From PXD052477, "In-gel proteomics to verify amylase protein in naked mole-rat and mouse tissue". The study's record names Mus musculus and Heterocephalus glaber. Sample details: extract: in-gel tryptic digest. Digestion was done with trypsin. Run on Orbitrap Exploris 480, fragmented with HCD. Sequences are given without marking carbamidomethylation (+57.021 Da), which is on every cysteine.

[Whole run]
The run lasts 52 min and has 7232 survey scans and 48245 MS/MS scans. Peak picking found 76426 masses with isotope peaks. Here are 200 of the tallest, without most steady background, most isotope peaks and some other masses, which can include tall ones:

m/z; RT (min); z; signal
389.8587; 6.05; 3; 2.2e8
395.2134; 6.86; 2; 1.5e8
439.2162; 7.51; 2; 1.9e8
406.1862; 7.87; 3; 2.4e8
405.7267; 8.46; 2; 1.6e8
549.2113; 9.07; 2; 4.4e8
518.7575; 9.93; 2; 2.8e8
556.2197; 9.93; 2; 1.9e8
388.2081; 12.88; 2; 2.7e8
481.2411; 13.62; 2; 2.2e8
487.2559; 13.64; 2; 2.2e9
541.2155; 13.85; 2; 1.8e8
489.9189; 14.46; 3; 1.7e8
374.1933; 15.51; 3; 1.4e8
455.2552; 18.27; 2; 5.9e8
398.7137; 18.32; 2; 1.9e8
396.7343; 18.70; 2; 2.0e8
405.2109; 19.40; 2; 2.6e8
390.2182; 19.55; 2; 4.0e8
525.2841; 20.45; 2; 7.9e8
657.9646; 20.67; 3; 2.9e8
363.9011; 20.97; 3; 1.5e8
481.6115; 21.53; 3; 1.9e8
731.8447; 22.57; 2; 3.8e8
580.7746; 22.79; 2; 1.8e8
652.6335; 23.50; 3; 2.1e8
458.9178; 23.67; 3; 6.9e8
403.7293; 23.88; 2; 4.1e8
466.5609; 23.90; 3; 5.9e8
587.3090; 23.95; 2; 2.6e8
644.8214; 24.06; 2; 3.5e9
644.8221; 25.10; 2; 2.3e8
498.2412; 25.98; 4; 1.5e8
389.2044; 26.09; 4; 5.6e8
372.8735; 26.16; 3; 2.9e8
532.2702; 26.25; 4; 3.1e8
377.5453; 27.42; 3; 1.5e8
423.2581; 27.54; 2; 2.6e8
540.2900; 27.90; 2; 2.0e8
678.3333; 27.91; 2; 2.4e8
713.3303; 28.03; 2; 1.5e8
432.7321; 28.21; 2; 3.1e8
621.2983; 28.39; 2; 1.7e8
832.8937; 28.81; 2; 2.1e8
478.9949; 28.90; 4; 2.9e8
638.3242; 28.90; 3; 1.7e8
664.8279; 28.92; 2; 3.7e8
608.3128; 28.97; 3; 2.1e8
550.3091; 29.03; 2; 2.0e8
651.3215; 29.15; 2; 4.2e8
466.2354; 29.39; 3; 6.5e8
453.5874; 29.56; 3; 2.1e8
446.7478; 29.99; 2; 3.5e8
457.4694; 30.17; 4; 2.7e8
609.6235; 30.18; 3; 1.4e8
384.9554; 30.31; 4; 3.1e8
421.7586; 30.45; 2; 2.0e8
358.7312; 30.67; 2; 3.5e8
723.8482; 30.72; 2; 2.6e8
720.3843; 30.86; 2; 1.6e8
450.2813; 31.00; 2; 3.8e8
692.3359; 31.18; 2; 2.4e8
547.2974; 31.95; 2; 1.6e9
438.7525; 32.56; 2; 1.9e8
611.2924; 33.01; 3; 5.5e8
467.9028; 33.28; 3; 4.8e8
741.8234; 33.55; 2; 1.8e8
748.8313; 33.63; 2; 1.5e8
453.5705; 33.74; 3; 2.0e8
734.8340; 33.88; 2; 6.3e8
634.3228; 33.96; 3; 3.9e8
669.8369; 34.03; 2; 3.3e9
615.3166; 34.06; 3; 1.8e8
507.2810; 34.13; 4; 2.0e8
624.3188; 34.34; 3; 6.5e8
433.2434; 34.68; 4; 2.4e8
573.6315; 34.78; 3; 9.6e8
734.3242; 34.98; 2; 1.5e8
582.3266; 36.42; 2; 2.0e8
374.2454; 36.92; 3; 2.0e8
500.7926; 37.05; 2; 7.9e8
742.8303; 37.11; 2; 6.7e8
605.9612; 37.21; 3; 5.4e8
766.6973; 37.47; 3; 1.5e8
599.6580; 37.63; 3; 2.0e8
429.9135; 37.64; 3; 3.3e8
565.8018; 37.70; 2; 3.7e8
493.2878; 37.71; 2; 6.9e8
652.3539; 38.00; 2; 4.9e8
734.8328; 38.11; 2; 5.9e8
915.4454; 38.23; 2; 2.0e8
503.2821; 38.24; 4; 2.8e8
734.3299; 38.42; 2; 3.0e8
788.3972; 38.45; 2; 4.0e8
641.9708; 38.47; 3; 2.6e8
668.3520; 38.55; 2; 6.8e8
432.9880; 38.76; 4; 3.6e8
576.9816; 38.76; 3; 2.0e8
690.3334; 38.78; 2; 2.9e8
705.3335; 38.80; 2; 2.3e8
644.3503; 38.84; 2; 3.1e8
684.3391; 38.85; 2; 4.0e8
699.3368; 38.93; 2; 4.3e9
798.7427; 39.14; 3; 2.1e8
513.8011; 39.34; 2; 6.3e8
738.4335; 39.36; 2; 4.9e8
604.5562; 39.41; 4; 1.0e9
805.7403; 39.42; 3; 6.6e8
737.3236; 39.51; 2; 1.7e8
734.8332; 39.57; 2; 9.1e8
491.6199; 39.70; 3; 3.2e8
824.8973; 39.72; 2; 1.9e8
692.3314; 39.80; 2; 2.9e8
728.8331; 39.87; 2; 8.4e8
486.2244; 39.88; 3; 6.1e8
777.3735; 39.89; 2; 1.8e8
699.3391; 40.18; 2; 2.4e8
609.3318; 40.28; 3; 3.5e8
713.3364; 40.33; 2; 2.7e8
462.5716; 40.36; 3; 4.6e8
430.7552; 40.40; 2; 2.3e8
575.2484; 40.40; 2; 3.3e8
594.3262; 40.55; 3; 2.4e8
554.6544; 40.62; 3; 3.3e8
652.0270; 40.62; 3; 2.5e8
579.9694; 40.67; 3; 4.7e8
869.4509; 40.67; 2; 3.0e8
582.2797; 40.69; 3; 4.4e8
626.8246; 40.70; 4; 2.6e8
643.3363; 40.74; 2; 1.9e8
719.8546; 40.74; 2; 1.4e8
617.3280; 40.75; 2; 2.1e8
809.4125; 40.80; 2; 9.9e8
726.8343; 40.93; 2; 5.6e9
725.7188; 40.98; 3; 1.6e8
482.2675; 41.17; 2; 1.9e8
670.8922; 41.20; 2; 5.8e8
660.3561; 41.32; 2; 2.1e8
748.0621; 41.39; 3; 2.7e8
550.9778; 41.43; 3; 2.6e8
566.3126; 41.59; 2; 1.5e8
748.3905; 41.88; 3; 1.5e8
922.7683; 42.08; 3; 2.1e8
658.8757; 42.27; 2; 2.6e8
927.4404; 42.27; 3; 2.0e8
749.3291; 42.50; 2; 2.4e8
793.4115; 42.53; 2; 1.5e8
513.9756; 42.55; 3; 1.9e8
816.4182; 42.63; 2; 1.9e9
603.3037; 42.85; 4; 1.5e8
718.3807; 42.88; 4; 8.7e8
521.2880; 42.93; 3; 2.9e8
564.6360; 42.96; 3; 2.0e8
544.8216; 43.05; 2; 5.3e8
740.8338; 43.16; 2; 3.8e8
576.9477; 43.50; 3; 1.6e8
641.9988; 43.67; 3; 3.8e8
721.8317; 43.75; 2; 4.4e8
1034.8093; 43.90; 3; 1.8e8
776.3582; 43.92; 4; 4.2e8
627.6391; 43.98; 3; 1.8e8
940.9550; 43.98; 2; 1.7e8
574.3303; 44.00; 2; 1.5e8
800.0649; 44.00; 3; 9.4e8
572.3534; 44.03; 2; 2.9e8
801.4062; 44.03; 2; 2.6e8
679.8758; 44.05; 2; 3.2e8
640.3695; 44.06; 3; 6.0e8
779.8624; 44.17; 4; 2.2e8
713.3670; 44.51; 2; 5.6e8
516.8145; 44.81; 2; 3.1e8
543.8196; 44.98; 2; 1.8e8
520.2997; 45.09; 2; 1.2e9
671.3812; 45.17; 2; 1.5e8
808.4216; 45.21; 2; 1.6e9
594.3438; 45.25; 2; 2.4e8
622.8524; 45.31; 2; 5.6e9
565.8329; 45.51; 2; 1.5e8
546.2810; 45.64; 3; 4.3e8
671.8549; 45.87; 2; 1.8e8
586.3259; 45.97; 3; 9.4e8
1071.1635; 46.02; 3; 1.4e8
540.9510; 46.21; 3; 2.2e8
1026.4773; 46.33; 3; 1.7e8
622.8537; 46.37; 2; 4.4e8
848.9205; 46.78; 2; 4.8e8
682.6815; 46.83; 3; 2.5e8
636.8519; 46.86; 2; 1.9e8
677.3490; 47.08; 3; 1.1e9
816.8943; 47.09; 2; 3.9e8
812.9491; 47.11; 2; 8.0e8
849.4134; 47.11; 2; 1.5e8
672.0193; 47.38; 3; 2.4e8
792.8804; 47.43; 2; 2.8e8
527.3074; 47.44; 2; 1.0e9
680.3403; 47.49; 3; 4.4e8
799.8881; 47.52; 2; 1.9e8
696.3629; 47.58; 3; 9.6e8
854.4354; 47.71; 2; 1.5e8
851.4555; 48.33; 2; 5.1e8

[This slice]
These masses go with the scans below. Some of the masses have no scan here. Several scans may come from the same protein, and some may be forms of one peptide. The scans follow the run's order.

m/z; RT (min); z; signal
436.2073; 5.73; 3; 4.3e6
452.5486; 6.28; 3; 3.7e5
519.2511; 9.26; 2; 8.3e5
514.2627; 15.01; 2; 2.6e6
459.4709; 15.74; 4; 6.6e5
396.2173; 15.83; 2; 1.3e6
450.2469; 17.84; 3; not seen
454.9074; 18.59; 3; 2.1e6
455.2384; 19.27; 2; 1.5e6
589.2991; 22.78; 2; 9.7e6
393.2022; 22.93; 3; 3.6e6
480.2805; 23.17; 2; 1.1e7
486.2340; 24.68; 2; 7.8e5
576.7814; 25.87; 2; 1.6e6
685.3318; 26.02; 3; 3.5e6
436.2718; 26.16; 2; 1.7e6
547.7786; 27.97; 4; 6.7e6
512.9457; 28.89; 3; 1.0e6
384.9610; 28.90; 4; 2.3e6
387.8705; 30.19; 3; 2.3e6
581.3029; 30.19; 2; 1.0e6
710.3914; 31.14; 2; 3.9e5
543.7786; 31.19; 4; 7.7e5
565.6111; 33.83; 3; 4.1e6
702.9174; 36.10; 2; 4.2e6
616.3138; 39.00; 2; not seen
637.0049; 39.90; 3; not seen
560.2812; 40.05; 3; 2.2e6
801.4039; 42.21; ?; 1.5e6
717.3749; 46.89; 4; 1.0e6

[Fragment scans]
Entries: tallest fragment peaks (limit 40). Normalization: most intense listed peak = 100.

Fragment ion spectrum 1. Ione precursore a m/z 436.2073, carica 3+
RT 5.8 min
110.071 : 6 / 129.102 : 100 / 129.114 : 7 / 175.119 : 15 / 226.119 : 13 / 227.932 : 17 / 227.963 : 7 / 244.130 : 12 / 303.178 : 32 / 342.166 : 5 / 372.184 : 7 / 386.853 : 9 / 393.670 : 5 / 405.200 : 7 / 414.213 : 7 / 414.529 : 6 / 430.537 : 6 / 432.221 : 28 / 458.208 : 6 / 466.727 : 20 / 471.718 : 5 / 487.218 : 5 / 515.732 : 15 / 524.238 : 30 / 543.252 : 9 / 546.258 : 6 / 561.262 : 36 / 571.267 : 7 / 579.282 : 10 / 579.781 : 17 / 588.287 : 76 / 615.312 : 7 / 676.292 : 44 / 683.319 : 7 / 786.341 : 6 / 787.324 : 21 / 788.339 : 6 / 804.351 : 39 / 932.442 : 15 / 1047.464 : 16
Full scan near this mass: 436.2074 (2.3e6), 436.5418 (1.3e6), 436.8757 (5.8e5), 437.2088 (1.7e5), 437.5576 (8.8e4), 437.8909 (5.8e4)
First choice: MKDKQDEEQR
Posterior probability: 99%
Identified fragments:
- Imm-R, 129.11
- y1, 175.12
- int KD, 244.13
- y2, 303.18
- y6-H2O 2+, 393.67
- y3-H2O, 414.21
- p-NH3 3+, 430.54
- y3, 432.22
- y7-NH3 2+, 458.21
- y7 2+, 466.73
- int DKQD, 487.22
- y8-NH3 2+, 515.73
- y8 2+, 524.24
- y4-H2O, 543.25
- y4, 561.26
- y9-H2O 2+, 579.28
- y9-NH3 2+, 579.78
- y9 2+, 588.29
- y5, 676.29
- y6-H2O, 786.34
- y6-NH3, 787.32
- y6, 804.35
- y7, 932.44
- y8, 1047.46

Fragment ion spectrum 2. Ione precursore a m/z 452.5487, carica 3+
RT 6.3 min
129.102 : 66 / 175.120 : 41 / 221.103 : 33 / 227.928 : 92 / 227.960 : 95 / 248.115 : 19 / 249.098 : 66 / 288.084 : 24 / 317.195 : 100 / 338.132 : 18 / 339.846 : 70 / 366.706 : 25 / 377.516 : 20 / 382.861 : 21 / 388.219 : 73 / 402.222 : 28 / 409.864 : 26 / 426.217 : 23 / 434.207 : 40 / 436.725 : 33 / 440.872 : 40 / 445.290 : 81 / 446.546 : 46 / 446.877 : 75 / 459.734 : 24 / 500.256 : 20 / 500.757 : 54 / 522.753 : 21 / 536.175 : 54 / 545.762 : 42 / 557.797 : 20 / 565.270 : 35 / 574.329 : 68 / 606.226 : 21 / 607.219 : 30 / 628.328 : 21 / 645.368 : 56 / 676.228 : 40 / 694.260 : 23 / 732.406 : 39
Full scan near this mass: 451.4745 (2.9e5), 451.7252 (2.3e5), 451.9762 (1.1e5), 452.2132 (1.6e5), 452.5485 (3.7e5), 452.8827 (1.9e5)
First choice: QHGDDASAEKAAR
Posterior probability: 99%
Identified fragments:
- y1, 175.12
- b2-H2O, 248.12
- b2-NH3, 249.10
- int GDD, 288.08
- y3, 317.20
- y7 2+, 366.71
- y8 2+, 402.22
- y12 3+, 409.86
- y4, 445.29
- p-H2O 3+, 446.55
- p-NH3 3+, 446.88
- y9 2+, 459.73
- b5-NH3, 536.18
- y11 2+, 545.76
- y5, 574.33
- b6-H2O, 606.23
- b6-NH3, 607.22
- y6, 645.37
- y7, 732.41

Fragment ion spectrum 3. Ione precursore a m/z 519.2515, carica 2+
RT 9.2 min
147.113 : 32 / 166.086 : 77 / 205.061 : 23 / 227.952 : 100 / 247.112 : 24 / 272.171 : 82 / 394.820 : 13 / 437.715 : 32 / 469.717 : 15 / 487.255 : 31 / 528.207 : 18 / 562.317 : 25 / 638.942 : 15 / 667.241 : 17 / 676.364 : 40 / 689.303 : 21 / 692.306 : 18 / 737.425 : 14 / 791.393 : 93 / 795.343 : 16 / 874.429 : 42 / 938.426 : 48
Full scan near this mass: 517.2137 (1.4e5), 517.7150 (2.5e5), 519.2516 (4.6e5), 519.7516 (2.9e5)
First choice: VM(ox)DNNTTVK
Posterior probability: 99%
Identified fragments:
- y1, 147.11
- b2, 247.11
- y8-CH4SO 2+, 437.72
- y8 2+, 469.72
- p-CH4SO 2+, 487.26
- y5, 562.32
- y6, 676.36
- y7, 791.39
- y8-CH4SO, 874.43
- y8, 938.43

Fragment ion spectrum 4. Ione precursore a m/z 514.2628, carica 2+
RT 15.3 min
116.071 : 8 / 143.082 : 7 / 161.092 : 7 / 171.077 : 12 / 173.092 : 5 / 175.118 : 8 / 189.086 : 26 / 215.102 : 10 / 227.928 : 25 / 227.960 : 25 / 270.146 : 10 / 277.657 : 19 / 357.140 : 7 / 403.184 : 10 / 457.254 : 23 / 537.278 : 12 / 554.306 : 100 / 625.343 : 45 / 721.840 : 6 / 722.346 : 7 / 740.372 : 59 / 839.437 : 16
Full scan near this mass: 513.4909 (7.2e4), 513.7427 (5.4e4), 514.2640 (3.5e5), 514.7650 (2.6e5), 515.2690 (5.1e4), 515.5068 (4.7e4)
First choice: STVDAPPAGGR
Posterior probability: 99%
Identified fragments:
- a2, 161.09
- b2-H2O, 171.08
- y1, 175.12
- b2, 189.09
- int VD, 215.10
- b3-H2O, 270.15
- y6 2+, 277.66
- b4, 403.18
- y5, 457.25
- y6-NH3, 537.28
- y6, 554.31
- y7, 625.34
- y8, 740.37
- y9, 839.44

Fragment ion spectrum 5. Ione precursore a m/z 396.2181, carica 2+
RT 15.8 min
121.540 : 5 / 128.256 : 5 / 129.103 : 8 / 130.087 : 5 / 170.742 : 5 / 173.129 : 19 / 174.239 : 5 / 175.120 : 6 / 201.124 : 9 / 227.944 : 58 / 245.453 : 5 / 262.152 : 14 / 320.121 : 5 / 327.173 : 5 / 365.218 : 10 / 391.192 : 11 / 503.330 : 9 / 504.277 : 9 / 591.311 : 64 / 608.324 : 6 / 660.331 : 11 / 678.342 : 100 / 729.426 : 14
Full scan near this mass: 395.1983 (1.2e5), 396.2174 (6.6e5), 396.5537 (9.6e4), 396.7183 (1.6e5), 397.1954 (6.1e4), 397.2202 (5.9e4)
First choice: ISSLESR
Posterior probability: 99%
Identified fragments:
- a2, 173.13
- y1, 175.12
- b2, 201.12
- y2, 262.15
- y3, 391.19
- y4, 504.28
- y5, 591.31
- y6-H2O, 660.33
- y6, 678.34

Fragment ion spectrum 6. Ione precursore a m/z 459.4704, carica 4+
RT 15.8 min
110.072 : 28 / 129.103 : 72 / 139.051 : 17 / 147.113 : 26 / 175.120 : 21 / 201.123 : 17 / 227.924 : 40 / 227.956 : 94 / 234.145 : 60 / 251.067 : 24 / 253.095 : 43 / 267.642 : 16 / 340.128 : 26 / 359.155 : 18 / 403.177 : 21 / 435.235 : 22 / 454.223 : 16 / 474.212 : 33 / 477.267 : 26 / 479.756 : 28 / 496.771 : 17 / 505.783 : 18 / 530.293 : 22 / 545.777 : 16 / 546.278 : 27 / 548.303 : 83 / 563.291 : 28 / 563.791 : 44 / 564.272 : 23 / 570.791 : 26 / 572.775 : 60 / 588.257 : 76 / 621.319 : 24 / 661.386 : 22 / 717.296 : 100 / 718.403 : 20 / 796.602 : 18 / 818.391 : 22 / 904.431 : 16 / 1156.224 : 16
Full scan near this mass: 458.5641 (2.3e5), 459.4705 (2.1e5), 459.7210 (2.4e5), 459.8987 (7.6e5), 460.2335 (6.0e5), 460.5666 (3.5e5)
First choice: unidentified
Several fragments fit a peptide of similar m/z: RDMANEIAKDSK/3 at m/z 459.90, with y1 147.11, y2 234.15, b3 403.18, b4 474.21, y4 477.27, y5 548.30, b5 588.26, y6 661.39, b6 717.30

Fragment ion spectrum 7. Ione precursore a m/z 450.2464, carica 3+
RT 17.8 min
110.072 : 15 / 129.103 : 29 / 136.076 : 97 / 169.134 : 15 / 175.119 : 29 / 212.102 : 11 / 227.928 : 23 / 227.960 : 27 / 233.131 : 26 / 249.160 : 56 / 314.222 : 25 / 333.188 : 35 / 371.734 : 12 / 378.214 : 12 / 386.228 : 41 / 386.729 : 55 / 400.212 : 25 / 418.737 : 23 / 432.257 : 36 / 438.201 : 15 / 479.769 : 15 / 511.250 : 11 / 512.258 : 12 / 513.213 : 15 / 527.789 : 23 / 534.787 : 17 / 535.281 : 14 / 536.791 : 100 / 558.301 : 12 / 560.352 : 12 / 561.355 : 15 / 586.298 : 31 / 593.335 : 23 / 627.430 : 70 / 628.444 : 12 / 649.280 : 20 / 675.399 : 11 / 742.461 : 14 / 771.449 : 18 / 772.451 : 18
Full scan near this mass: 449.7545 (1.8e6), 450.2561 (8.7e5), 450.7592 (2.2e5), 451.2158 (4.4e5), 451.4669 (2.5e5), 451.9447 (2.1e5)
First choice: YLGGTDDPVKKR
Posterior probability: 99%
Identified fragments:
- Imm-Y, 136.08
- y1, 175.12
- a2, 249.16
- y5 2+, 314.22
- y6 2+, 371.73
- y8 2+, 479.77
- y10-H2O 2+, 527.79
- y10 2+, 536.79
- y11 2+, 593.34
- y5, 627.43
- y6, 742.46
Probably mixed in: M(ox)LQADPNKVSAR/3 at m/z 449.24, with y3 333.19, y4 432.26, y5 560.35, y7 771.45

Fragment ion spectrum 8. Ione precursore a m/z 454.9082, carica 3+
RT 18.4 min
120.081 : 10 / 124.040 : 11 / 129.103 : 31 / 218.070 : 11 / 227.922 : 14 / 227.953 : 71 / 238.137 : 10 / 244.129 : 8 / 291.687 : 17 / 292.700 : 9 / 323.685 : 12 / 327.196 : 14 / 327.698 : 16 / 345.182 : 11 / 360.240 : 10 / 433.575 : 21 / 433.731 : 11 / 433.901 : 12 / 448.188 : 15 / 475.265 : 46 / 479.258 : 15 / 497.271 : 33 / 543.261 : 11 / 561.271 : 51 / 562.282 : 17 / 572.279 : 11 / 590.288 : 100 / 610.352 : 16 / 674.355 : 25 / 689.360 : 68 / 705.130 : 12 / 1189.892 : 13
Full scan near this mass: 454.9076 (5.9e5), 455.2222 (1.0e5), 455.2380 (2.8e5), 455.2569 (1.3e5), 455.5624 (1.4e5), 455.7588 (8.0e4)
First choice: GM(ox)DKLIVDDRGK
Posterior probability: 99%
Identified fragments:
- y1-H2O, 129.10
- y4 2+, 238.14
- int DK, 244.13
- y6 2+, 345.18
- y3, 360.24
- p-CH4SO 3+, 433.58
- b4, 448.19
- y4, 475.27
- b5-CH4SO, 497.27
- b5-H2O, 543.26
- b5, 561.27
- y5-H2O, 572.28
- y5, 590.29
- b6, 674.36
- y6, 689.36

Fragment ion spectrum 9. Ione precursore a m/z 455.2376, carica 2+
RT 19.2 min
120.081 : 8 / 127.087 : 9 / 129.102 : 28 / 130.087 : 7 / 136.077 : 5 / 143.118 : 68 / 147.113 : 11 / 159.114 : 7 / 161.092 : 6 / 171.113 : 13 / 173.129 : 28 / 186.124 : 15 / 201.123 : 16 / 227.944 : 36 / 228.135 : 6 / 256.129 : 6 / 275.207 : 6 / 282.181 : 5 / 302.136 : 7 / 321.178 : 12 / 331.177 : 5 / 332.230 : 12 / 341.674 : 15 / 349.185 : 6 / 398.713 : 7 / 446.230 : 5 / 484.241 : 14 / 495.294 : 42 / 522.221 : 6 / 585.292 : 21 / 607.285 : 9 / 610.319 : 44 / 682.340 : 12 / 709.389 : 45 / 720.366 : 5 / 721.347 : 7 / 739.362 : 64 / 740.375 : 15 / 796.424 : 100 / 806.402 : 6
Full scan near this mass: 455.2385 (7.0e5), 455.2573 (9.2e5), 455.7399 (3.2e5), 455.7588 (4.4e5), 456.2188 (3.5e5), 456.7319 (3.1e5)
First choice: GIGPTYSSK
Posterior probability: 99%
Identified fragments:
- y1-H2O, 129.10
- y1-NH3, 130.09
- Imm-Y, 136.08
- a2, 143.12
- y1, 147.11
- b2, 171.11
- b3, 228.14
- int GPT, 256.13
- y3, 321.18
- y6 2+, 341.67
- p-H2O 2+, 446.23
- y4, 484.24
- y5, 585.29
- y6, 682.34
- y7-H2O, 721.35
- y7, 739.36
Probably mixed in: LSVDYGKK/2 at m/z 455.26, with b2 201.12, y2 275.21, y3 332.23, y4 495.29, y5 610.32, y6 709.39, y7 796.42

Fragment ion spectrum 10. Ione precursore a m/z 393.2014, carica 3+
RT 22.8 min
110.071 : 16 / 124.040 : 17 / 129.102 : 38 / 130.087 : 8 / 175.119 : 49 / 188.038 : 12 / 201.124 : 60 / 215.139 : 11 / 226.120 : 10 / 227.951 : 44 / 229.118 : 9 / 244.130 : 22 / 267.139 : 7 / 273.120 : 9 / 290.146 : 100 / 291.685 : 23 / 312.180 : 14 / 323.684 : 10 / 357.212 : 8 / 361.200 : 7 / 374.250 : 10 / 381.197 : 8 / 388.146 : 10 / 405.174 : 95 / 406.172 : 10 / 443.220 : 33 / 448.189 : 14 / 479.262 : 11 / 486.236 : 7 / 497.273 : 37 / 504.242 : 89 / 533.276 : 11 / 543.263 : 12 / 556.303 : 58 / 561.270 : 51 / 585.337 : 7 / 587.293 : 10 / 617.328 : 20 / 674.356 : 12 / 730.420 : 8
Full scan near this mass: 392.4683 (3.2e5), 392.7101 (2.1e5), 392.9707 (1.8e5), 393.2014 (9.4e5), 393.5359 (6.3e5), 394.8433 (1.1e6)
Against scan 8, the neutral mass is about 185.12 Da lighter. Shared peaks include scan 8's b4, b5 and b6. Shifted by that mass: that scan's y3 to 175.12 (y1 here), y4 to 290.15 (y2 here), y5 to 405.17 (y3 here), y6 to 504.24 (y4 here).
First choice: GM(ox)DKLIVDDR
Posterior probability: 99%
Identified fragments:
- y1, 175.12
- int DK, 244.13
- y2-NH3, 273.12
- y2, 290.15
- int DKL, 357.21
- y3-NH3, 388.15
- y3, 405.17
- b4, 448.19
- y4-H2O, 486.24
- b5-CH4SO, 497.27
- y4, 504.24
- a5, 533.28
- b5-H2O, 543.26
- b5, 561.27
- y5, 617.33
- b6, 674.36
- y6, 730.42

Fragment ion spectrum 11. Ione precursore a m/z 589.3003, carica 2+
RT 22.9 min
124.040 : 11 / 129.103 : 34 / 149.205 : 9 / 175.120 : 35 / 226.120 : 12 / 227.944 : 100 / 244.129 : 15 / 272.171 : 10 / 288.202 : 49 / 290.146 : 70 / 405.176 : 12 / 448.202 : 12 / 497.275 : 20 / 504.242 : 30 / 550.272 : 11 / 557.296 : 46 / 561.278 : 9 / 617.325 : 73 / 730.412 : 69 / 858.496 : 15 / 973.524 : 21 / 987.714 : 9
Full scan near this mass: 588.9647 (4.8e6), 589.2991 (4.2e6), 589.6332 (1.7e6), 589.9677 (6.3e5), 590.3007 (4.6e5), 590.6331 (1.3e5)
Same neutral mass as scan 10, at another charge and at about the same time. The peaks in common include scan 10's b5, y1, y2, y3, y4, y5 and y6.
First choice: GM(ox)DKLIVDDR
Posterior probability: 99%
Identified fragments:
- y1, 175.12
- int DK, 244.13
- y2, 290.15
- y3, 405.18
- b5-CH4SO, 497.28
- y4, 504.24
- p-CH4SO 2+, 557.30
- b5, 561.28
- y5, 617.33
- y6, 730.41
- y7, 858.50
- y8, 973.52

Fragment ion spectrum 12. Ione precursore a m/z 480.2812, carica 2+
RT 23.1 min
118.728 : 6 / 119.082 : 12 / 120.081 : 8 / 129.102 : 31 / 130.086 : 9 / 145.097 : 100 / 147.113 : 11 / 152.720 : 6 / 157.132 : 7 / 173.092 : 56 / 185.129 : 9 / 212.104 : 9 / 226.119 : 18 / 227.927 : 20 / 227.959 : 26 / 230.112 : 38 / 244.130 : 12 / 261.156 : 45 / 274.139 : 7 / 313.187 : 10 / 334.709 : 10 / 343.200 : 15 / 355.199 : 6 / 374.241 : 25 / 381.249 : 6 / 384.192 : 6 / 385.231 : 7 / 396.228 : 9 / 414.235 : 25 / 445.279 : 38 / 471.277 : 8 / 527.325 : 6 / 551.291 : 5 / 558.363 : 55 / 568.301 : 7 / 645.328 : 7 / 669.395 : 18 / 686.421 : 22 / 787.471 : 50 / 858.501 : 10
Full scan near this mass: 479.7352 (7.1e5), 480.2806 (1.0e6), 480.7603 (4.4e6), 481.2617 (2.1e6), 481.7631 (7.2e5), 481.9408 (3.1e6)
First choice: TATQLAINK
Posterior probability: 99%
Identified fragments:
- y1-H2O, 129.10
- y1-NH3, 130.09
- a2, 145.10
- y1, 147.11
- int LA-CO, 157.13
- b2, 173.09
- int LA, 185.13
- int TQ-H2O, 212.10
- int TQ, 230.11
- y2-NH3, 244.13
- y2, 261.16
- b3, 274.14
- int QLA, 313.19
- int TQL, 343.20
- y3, 374.24
- b4-H2O, 384.19
- y7-H2O 2+, 385.23
- int ATQL, 414.24
- y4, 445.28
- p-H2O 2+, 471.28
- y5, 558.36
- y6-NH3, 669.40
- y6, 686.42
- y7, 787.47
- y8, 858.50

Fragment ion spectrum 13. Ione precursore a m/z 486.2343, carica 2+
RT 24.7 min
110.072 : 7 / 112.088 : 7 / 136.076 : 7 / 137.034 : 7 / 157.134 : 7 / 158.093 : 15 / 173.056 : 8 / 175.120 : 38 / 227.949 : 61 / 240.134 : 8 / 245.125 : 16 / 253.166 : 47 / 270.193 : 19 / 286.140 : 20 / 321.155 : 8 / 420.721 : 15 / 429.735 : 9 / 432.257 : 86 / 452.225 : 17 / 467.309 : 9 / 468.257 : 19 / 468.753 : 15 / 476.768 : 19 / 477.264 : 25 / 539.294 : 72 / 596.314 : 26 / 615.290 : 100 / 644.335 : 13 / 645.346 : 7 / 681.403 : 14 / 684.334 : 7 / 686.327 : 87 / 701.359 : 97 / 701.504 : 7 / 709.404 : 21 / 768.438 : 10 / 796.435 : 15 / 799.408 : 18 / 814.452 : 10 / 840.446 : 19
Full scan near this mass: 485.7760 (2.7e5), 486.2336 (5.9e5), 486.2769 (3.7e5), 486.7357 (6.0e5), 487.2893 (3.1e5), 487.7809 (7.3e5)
First choice: GDLAYNYR
Posterior probability: 99%
Identified fragments:
- Imm-R-NH3, 112.09
- Imm-Y, 136.08
- y1-NH3, 158.09
- b2, 173.06
- y1, 175.12
- b3, 286.14
- y2-NH3, 321.16
- y3, 452.23
- y4, 615.29
- y5, 686.33
- y6, 799.41

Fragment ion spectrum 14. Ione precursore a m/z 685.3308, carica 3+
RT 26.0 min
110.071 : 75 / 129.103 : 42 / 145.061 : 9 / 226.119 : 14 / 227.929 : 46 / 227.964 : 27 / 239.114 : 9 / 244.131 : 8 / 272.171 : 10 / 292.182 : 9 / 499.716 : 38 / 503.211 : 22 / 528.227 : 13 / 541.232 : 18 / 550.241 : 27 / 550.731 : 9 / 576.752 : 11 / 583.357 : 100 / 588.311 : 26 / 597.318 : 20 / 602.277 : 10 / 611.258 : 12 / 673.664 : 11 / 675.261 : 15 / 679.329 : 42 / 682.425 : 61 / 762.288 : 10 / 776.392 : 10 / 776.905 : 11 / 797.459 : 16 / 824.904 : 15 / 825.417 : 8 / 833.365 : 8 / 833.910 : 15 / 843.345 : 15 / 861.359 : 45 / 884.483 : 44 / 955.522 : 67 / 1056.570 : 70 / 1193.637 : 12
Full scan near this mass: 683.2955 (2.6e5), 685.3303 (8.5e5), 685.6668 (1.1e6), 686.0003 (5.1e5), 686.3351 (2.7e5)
First choice: SGDKDGDSVHTASDVPLTPR
Posterior probability: 99%
Identified fragments:
- Imm-H, 110.07
- b2, 145.06
- int HT, 239.11
- int DK, 244.13
- y2, 272.17
- y5 2+, 292.18
- b10 2+, 499.72
- b5, 503.21
- b11-H2O 2+, 541.23
- b11 2+, 550.24
- b12-H2O 2+, 576.75
- y5, 583.36
- y11-H2O 2+, 588.31
- y11 2+, 597.32
- b7, 675.26
- p-H2O 3+, 679.33
- y6, 682.43
- b8, 762.29
- y15 2+, 776.39
- y7, 797.46
- y16-H2O 2+, 824.90
- a9, 833.37
- y16 2+, 833.91
- b9-H2O, 843.35
- b9, 861.36
- y8, 884.48
- y9, 955.52
- y10, 1056.57
- y11, 1193.64

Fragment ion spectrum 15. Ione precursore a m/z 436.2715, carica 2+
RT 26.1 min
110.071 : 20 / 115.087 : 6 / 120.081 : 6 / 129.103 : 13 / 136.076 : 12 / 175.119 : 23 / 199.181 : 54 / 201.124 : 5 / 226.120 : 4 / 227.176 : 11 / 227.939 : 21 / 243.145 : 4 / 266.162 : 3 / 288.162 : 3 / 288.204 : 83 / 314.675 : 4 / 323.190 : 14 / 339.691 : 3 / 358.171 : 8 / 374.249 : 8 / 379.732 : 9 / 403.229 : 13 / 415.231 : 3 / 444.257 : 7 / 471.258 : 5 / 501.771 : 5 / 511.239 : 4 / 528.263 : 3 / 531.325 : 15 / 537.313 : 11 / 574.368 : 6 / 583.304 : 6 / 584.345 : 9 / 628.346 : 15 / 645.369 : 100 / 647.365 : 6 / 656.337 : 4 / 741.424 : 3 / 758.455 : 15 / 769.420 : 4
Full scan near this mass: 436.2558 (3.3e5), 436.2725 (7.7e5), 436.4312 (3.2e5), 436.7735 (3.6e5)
First choice: LINKDIR
Posterior probability: 99%
Identified fragments:
- y1, 175.12
- a2, 199.18
- b2, 227.18
- int NK, 243.15
- y4 2+, 266.16
- y2, 288.20
- y5-NH3 2+, 314.68
- y5 2+, 323.19
- int NKD, 358.17
- y6 2+, 379.73
- y3, 403.23
- int INKD, 471.26
- y4, 531.33
- b5, 584.35
- y5-NH3, 628.35
- y5, 645.37
- y6-NH3, 741.42
- y6, 758.46

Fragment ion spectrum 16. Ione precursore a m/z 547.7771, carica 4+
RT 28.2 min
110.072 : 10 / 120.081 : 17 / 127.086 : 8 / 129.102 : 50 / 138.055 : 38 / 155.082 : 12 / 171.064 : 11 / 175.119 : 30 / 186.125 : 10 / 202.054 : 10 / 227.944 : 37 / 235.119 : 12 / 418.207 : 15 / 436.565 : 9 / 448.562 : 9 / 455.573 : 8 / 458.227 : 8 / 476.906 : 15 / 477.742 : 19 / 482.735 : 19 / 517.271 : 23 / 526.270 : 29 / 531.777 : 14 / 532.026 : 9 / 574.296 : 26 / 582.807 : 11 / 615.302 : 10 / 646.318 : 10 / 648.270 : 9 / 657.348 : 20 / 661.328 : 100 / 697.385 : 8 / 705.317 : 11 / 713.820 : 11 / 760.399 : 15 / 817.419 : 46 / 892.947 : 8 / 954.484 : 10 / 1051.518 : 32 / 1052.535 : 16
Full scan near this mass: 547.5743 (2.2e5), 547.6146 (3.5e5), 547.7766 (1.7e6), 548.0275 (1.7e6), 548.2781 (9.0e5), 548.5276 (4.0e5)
First choice: AM(ox)GKEDFTKIPHGVSGVQDR
Posterior probability: 99%
Identified fragments:
- Imm-H, 110.07
- Imm-F, 120.08
- b2-CH4SO, 155.08
- y1, 175.12
- int GK, 186.13
- int PH, 235.12
- y3, 418.21
- b13 3+, 476.91
- y9 2+, 477.74
- y4, 517.27
- y10 2+, 526.27
- p-CH4SO 4+, 531.78
- p-CH4SO 4+ M+1, 532.03
- y5, 574.30
- y11 2+, 582.81
- b6, 648.27
- y18 3+, 657.35
- y6, 661.33
- y13 2+, 697.39
- y7, 760.40
- y8, 817.42
- y16 2+, 892.95
- y9, 954.48
- y10, 1051.52

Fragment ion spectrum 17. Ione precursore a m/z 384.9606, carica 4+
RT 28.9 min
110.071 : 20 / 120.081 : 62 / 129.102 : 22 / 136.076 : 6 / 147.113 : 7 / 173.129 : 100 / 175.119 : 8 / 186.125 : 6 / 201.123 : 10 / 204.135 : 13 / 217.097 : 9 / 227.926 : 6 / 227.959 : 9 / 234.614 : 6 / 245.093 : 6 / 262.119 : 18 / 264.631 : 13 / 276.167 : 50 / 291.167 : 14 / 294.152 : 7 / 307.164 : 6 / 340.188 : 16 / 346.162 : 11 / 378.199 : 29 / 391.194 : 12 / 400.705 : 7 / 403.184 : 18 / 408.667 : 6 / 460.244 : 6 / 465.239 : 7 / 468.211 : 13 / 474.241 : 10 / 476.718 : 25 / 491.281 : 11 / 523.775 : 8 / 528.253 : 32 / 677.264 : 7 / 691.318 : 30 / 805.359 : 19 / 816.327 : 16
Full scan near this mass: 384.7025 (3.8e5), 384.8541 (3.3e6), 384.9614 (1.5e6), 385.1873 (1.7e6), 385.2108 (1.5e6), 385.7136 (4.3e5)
First choice: HKSDFGKFVLSSGK
Posterior probability: 99%
Identified fragments:
- Imm-H, 110.07
- Imm-F, 120.08
- y1-H2O, 129.10
- y1, 147.11
- y2-H2O, 186.13
- y2, 204.14
- b4 2+, 234.61
- y3, 291.17
- y4, 378.20
- b7 2+, 400.71
- b8-H2O 2+, 465.24
- b8 2+, 474.24
- y5, 491.28
- b9 2+, 523.78

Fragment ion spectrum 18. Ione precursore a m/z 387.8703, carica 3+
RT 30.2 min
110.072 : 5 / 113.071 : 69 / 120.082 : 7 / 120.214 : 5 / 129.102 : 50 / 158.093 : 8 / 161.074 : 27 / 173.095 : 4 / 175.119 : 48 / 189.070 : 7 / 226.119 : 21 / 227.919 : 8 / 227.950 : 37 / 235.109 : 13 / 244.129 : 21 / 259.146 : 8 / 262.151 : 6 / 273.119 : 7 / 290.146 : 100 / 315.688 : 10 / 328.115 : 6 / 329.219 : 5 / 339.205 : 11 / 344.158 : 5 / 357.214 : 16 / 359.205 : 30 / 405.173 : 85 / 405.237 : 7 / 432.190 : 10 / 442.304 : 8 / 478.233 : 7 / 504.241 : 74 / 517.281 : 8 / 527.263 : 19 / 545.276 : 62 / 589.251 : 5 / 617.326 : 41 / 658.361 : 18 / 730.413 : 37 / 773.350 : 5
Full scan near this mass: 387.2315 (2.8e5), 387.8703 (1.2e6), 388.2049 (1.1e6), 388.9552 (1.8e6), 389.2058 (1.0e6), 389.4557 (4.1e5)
Compared with scan 10, this peptide measures about 15.99 Da lighter. Recurring here: scan 10's y1, y2, y3, y4, y5 and y6. Shifted by that mass: that scan's b4 to 432.19, b5 to 545.28, b6 to 658.36.
First choice: GMDKLIVDDR
Posterior probability: 99%
Identified fragments:
- y1-NH3, 158.09
- a2, 161.07
- y1, 175.12
- b2, 189.07
- int DK, 244.13
- y2-NH3, 273.12
- y2, 290.15
- int DKL, 357.21
- y3, 405.17
- b4, 432.19
- y4, 504.24
- a5, 517.28
- b5-H2O, 527.26
- b5, 545.28
- y5, 617.33
- b6, 658.36
- y6, 730.41

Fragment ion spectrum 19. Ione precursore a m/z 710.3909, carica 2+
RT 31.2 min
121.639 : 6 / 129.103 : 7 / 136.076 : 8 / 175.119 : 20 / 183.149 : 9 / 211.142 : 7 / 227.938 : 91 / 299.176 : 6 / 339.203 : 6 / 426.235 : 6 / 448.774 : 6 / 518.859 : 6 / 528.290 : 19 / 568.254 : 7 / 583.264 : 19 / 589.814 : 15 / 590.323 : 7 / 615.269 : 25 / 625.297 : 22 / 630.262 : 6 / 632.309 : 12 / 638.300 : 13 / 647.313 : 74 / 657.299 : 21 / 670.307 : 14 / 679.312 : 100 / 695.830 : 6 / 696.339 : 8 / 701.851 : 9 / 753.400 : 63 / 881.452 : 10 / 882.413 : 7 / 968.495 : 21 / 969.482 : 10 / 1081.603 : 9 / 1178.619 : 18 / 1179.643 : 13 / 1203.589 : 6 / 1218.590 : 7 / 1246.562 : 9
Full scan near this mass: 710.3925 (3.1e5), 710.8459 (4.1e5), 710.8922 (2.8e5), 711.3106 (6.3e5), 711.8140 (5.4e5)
First choice: GALPLSQPQPAGQR
Posterior probability: 99%
Identified fragments:
- y1, 175.12
- b4, 339.20
- int PLSQ, 426.24
- y5, 528.29
- y11 2+, 589.81
- y7, 753.40
- y8, 881.45
- y9, 968.50
- y11, 1178.62

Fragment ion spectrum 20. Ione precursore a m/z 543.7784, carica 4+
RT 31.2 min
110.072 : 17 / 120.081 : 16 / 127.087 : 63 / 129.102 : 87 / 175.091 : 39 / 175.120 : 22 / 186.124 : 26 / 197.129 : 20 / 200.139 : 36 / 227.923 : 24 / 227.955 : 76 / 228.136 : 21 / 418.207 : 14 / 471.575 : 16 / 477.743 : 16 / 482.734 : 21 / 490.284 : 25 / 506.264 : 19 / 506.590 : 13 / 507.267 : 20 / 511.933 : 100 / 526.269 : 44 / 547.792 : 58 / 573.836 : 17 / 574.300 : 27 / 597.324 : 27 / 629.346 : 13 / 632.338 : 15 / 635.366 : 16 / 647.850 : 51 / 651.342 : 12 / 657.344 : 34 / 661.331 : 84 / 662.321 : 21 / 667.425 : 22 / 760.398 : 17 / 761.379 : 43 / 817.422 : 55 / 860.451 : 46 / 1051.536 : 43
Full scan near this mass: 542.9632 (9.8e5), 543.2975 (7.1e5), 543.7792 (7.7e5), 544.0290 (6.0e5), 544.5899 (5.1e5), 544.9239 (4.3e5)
Compared with scan 16, the neutral mass is about 15.99 Da lighter. Recurring here: that scan's y5, y6, y7, y8, y9 2+, y10, y10 2+ and y18 3+. Moved by the same mass, divided by the ion's charge: that scan's b13 3+ to 471.58.
First choice: AMGKEDFTKIPHGVSGVQDR
Posterior probability: 90%
Identified fragments:
- Imm-H, 110.07
- Imm-F, 120.08
- a2, 175.09
- y1, 175.12
- y3, 418.21
- b13 3+, 471.58
- y9 2+, 477.74
- y10 2+, 526.27
- y5, 574.30
- y18 3+, 657.34
- y6, 661.33
- y7, 760.40
- y8, 817.42
- y10, 1051.54

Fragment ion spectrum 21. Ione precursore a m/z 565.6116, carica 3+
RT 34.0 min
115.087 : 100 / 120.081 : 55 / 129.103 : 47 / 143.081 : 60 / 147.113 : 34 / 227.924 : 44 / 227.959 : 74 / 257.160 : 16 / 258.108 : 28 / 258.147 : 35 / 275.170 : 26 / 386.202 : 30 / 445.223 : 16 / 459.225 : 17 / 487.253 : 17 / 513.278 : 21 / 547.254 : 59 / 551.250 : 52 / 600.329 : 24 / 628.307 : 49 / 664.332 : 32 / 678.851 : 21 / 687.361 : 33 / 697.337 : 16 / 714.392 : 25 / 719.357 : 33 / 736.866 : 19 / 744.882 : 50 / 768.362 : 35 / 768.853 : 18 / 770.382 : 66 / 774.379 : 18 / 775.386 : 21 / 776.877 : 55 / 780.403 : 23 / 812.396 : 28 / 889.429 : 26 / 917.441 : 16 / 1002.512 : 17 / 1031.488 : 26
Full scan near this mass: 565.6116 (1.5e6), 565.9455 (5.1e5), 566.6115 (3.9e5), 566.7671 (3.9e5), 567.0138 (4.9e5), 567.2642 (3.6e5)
First choice: AADLRQDFNLM(ox)EQK
Posterior probability: 99%
Identified fragments:
- a2, 115.09
- Imm-F, 120.08
- y1-H2O, 129.10
- b2, 143.08
- y1, 147.11
- y2-H2O, 257.16
- b3, 258.11
- y2-NH3, 258.15
- y2, 275.17
- y3-H2O, 386.20
- b8 2+, 459.23
- y4-CH4SO, 487.25
- int DLRQ, 513.28
- y4, 551.25
- y5, 664.33
- y11-CH4SO 2+, 687.36
- y11 2+, 719.36
- y12-NH3 2+, 768.36
- b7, 770.38
- y12 2+, 776.88
- y13 2+, 812.40
- b8, 917.44
- b9, 1031.49

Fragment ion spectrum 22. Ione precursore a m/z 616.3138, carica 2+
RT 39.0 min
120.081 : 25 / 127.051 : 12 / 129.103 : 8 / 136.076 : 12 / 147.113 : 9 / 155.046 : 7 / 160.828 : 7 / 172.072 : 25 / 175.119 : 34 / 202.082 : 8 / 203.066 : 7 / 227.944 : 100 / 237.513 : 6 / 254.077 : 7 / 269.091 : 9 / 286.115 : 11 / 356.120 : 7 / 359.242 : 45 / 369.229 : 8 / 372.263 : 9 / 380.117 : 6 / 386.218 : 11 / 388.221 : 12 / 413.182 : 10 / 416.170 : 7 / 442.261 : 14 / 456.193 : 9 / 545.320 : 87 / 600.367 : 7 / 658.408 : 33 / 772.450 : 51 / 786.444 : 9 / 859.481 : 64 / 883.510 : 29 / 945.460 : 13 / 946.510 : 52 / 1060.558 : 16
First choice: GNNSSNIWALR
Posterior probability: 99%
Identified fragments:
- b2-NH3, 155.05
- b2, 172.07
- y1, 175.12
- int NS, 202.08
- b3-NH3, 269.09
- b3, 286.12
- b4-NH3, 356.12
- y3, 359.24
- y4, 545.32
- y5, 658.41
- y6, 772.45
- y7, 859.48
- y8, 946.51
- y9, 1060.56

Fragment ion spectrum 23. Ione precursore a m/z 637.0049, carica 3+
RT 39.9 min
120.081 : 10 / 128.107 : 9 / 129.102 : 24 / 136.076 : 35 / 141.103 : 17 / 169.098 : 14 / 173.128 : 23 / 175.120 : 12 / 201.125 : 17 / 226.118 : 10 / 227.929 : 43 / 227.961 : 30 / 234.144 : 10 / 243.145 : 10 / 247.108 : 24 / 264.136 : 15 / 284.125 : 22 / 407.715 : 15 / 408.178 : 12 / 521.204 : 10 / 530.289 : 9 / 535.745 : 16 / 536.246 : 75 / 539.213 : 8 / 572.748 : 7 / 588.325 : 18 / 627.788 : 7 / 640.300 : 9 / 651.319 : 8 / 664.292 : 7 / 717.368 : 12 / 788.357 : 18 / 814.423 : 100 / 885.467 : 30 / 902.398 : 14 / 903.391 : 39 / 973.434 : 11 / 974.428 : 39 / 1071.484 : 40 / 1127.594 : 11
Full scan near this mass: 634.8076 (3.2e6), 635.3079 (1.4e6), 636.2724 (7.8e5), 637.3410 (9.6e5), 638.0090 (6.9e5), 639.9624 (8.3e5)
First choice: QYYTLLNKAPEYLHR
Posterior probability: 90%
Identified fragments:
- Imm-Y, 136.08
- y1, 175.12
- a2, 264.14
- y6 2+, 407.72
- b4-NH3, 539.21
- y4, 588.33
- b5-H2O, 651.32
- y5, 717.37
- y6, 814.42
- y7, 885.47
- y9, 1127.59

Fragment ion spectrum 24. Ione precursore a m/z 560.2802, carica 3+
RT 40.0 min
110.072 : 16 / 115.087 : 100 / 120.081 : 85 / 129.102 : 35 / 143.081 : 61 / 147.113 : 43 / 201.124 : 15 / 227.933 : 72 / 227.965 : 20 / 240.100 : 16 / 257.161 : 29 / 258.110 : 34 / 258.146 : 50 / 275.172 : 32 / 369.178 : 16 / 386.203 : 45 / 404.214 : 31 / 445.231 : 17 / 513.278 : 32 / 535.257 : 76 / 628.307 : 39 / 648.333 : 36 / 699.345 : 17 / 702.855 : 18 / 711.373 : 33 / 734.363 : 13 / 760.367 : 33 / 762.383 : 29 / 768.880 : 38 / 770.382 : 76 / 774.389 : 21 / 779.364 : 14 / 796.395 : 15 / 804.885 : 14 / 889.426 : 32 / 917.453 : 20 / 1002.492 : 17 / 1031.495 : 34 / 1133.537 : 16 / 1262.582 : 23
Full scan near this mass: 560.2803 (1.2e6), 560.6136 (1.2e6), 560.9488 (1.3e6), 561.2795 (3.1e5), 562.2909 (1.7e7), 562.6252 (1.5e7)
Relative to scan 21, the neutral mass is about 15.99 Da lighter. Shared peaks include scan 21's b2, b3, b7, b8, b9, y1 and y2. Moved by the same mass, divided by the ion's charge: that scan's y4 to 535.26, y5 to 648.33, y11 2+ to 711.37, y12 2+ to 768.88.
First choice: AADLRQDFNLMEQK
Posterior probability: 99%
Identified fragments:
- a2, 115.09
- Imm-F, 120.08
- y1-H2O, 129.10
- b2, 143.08
- y1, 147.11
- b3-H2O, 240.10
- y2-H2O, 257.16
- b3, 258.11
- y2-NH3, 258.15
- y2, 275.17
- y3-H2O, 386.20
- y3, 404.21
- int DLRQ, 513.28
- y4, 535.26
- y5, 648.33
- y11-NH3 2+, 702.86
- y11 2+, 711.37
- y12-NH3 2+, 760.37
- y6, 762.38
- y12 2+, 768.88
- b7, 770.38
- b8, 917.45
- b9, 1031.50

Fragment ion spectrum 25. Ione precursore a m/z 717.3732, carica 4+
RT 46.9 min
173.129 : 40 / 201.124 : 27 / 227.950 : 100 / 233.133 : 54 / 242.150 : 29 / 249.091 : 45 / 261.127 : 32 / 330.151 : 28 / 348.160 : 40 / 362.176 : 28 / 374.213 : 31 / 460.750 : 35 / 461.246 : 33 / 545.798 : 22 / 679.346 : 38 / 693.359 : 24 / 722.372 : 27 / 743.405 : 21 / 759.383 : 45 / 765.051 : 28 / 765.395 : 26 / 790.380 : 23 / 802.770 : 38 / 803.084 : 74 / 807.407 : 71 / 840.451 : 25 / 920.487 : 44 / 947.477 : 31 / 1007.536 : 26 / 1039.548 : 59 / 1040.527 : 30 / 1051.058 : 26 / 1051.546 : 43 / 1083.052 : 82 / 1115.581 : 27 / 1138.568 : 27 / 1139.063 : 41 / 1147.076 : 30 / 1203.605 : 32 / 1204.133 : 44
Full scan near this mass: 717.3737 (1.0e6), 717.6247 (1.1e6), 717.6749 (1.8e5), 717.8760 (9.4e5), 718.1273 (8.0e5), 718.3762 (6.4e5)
First choice: VTM(ox)ILQSPSFREELEGLIQEQM(ox)KK
Posterior probability: 90%
Identified fragments:
- a2, 173.13
- b2, 201.12
- int M(ox)I-CO, 233.13
- int LQ, 242.15
- int TM(ox), 249.09
- int M(ox)I, 261.13
- b3-H2O, 330.15
- b3, 348.16
- int TM(ox)I, 362.18
- int M(ox)IL, 374.21
- y7 2+, 460.75
- b4, 461.25
- y9 2+, 545.80
- y5, 679.35
- y17 3+, 693.36
- y18 3+, 722.37
- y6-CH4SO, 743.41
- b13-NH3 2+, 759.38
- y19 3+, 765.05
- y6-NH3, 790.38
- y6, 807.41
- y21 3+, 840.45
- y7, 920.49
- y15 2+, 947.48
- y17-CH4SO 2+, 1007.54
- y17 2+, 1039.55
- y18-CH4SO 2+, 1051.06
- y18 2+, 1083.05
- y19-NH3 2+, 1138.57
- y19-NH3 2+ M+1, 1139.06
- y19 2+, 1147.08
- y20 2+, 1203.61

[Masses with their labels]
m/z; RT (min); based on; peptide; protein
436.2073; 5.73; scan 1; MKDKQDEEQR; Calr
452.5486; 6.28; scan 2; QHGDDASAEKAAR; Ip6k1
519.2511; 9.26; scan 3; VM(ox)DNNTTVK; Shroom2
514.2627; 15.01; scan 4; STVDAPPAGGR; Cct7
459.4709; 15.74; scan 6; unassigned; -
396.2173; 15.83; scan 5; ISSLESR; Synaptotagmin-17 (G5AY28)
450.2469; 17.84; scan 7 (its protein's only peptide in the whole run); YLGGTDDPVKKR; a variant or close relative of CES1 (rests on one peptide)
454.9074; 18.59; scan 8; GM(ox)DKLIVDDRGK; Cct7
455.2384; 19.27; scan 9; GIGPTYSSK; Adss1
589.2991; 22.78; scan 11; GM(ox)DKLIVDDR; Cct7
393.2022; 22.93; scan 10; GM(ox)DKLIVDDR; Cct7
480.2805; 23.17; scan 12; TATQLAINK; Cct7
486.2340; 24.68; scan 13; GDLAYNYR; Tmx3
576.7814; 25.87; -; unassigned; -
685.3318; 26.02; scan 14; SGDKDGDSVHTASDVPLTPR; Synaptotagmin-17 (G5AY28)
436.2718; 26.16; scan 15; LINKDIR; Calr
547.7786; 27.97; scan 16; AM(ox)GKEDFTKIPHGVSGVQDR; Dpysl5
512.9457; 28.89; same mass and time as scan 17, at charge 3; HKSDFGKFVLSSGK; Calr
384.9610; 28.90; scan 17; HKSDFGKFVLSSGK; Calr
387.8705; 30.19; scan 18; GMDKLIVDDR; Cct7
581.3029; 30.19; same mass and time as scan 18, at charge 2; GMDKLIVDDR; Cct7
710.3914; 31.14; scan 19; GALPLSQPQPAGQR; Habp4
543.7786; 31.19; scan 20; AMGKEDFTKIPHGVSGVQDR; Dpysl5
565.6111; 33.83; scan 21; AADLRQDFNLM(ox)EQK; Add2
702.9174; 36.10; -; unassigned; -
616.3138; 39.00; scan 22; GNNSSNIWALR; Add2
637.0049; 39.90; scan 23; QYYTLLNKAPEYLHR; G3bp2
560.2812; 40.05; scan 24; AADLRQDFNLMEQK; Add2
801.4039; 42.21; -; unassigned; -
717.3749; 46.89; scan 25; VTM(ox)ILQSPSFREELEGLIQEQM(ox)KK; Add2

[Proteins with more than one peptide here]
- Scans 1, 15 and 17: 3 peptides of Calreticulin (Calr, P14211, Mus musculus). These scans cover residues 42-55, 156-162 and 357-366 of its 416 residues.
- Scans 4, 8, 10, 11, 12 and 18: 4 peptides of T-complex protein 1 subunit eta (Cct7, A0AAX6PDS9, Heterocephalus glaber). These scans cover residues 44-55, 127-135 and 525-535 of its 543 residues.
- Scans 5 and 14: 2 peptides of Synaptotagmin-17 (GW7_06689, G5AY28, Heterocephalus glaber). These scans cover residues 110-129 and 153-159 of its 518 residues.
- Scans 21, 22, 24 and 25: 3 peptides of Beta-adducin (Add2, Q9QYB8, Mus musculus). These scans cover residues 38-51 and 54-88 of its 725 residues.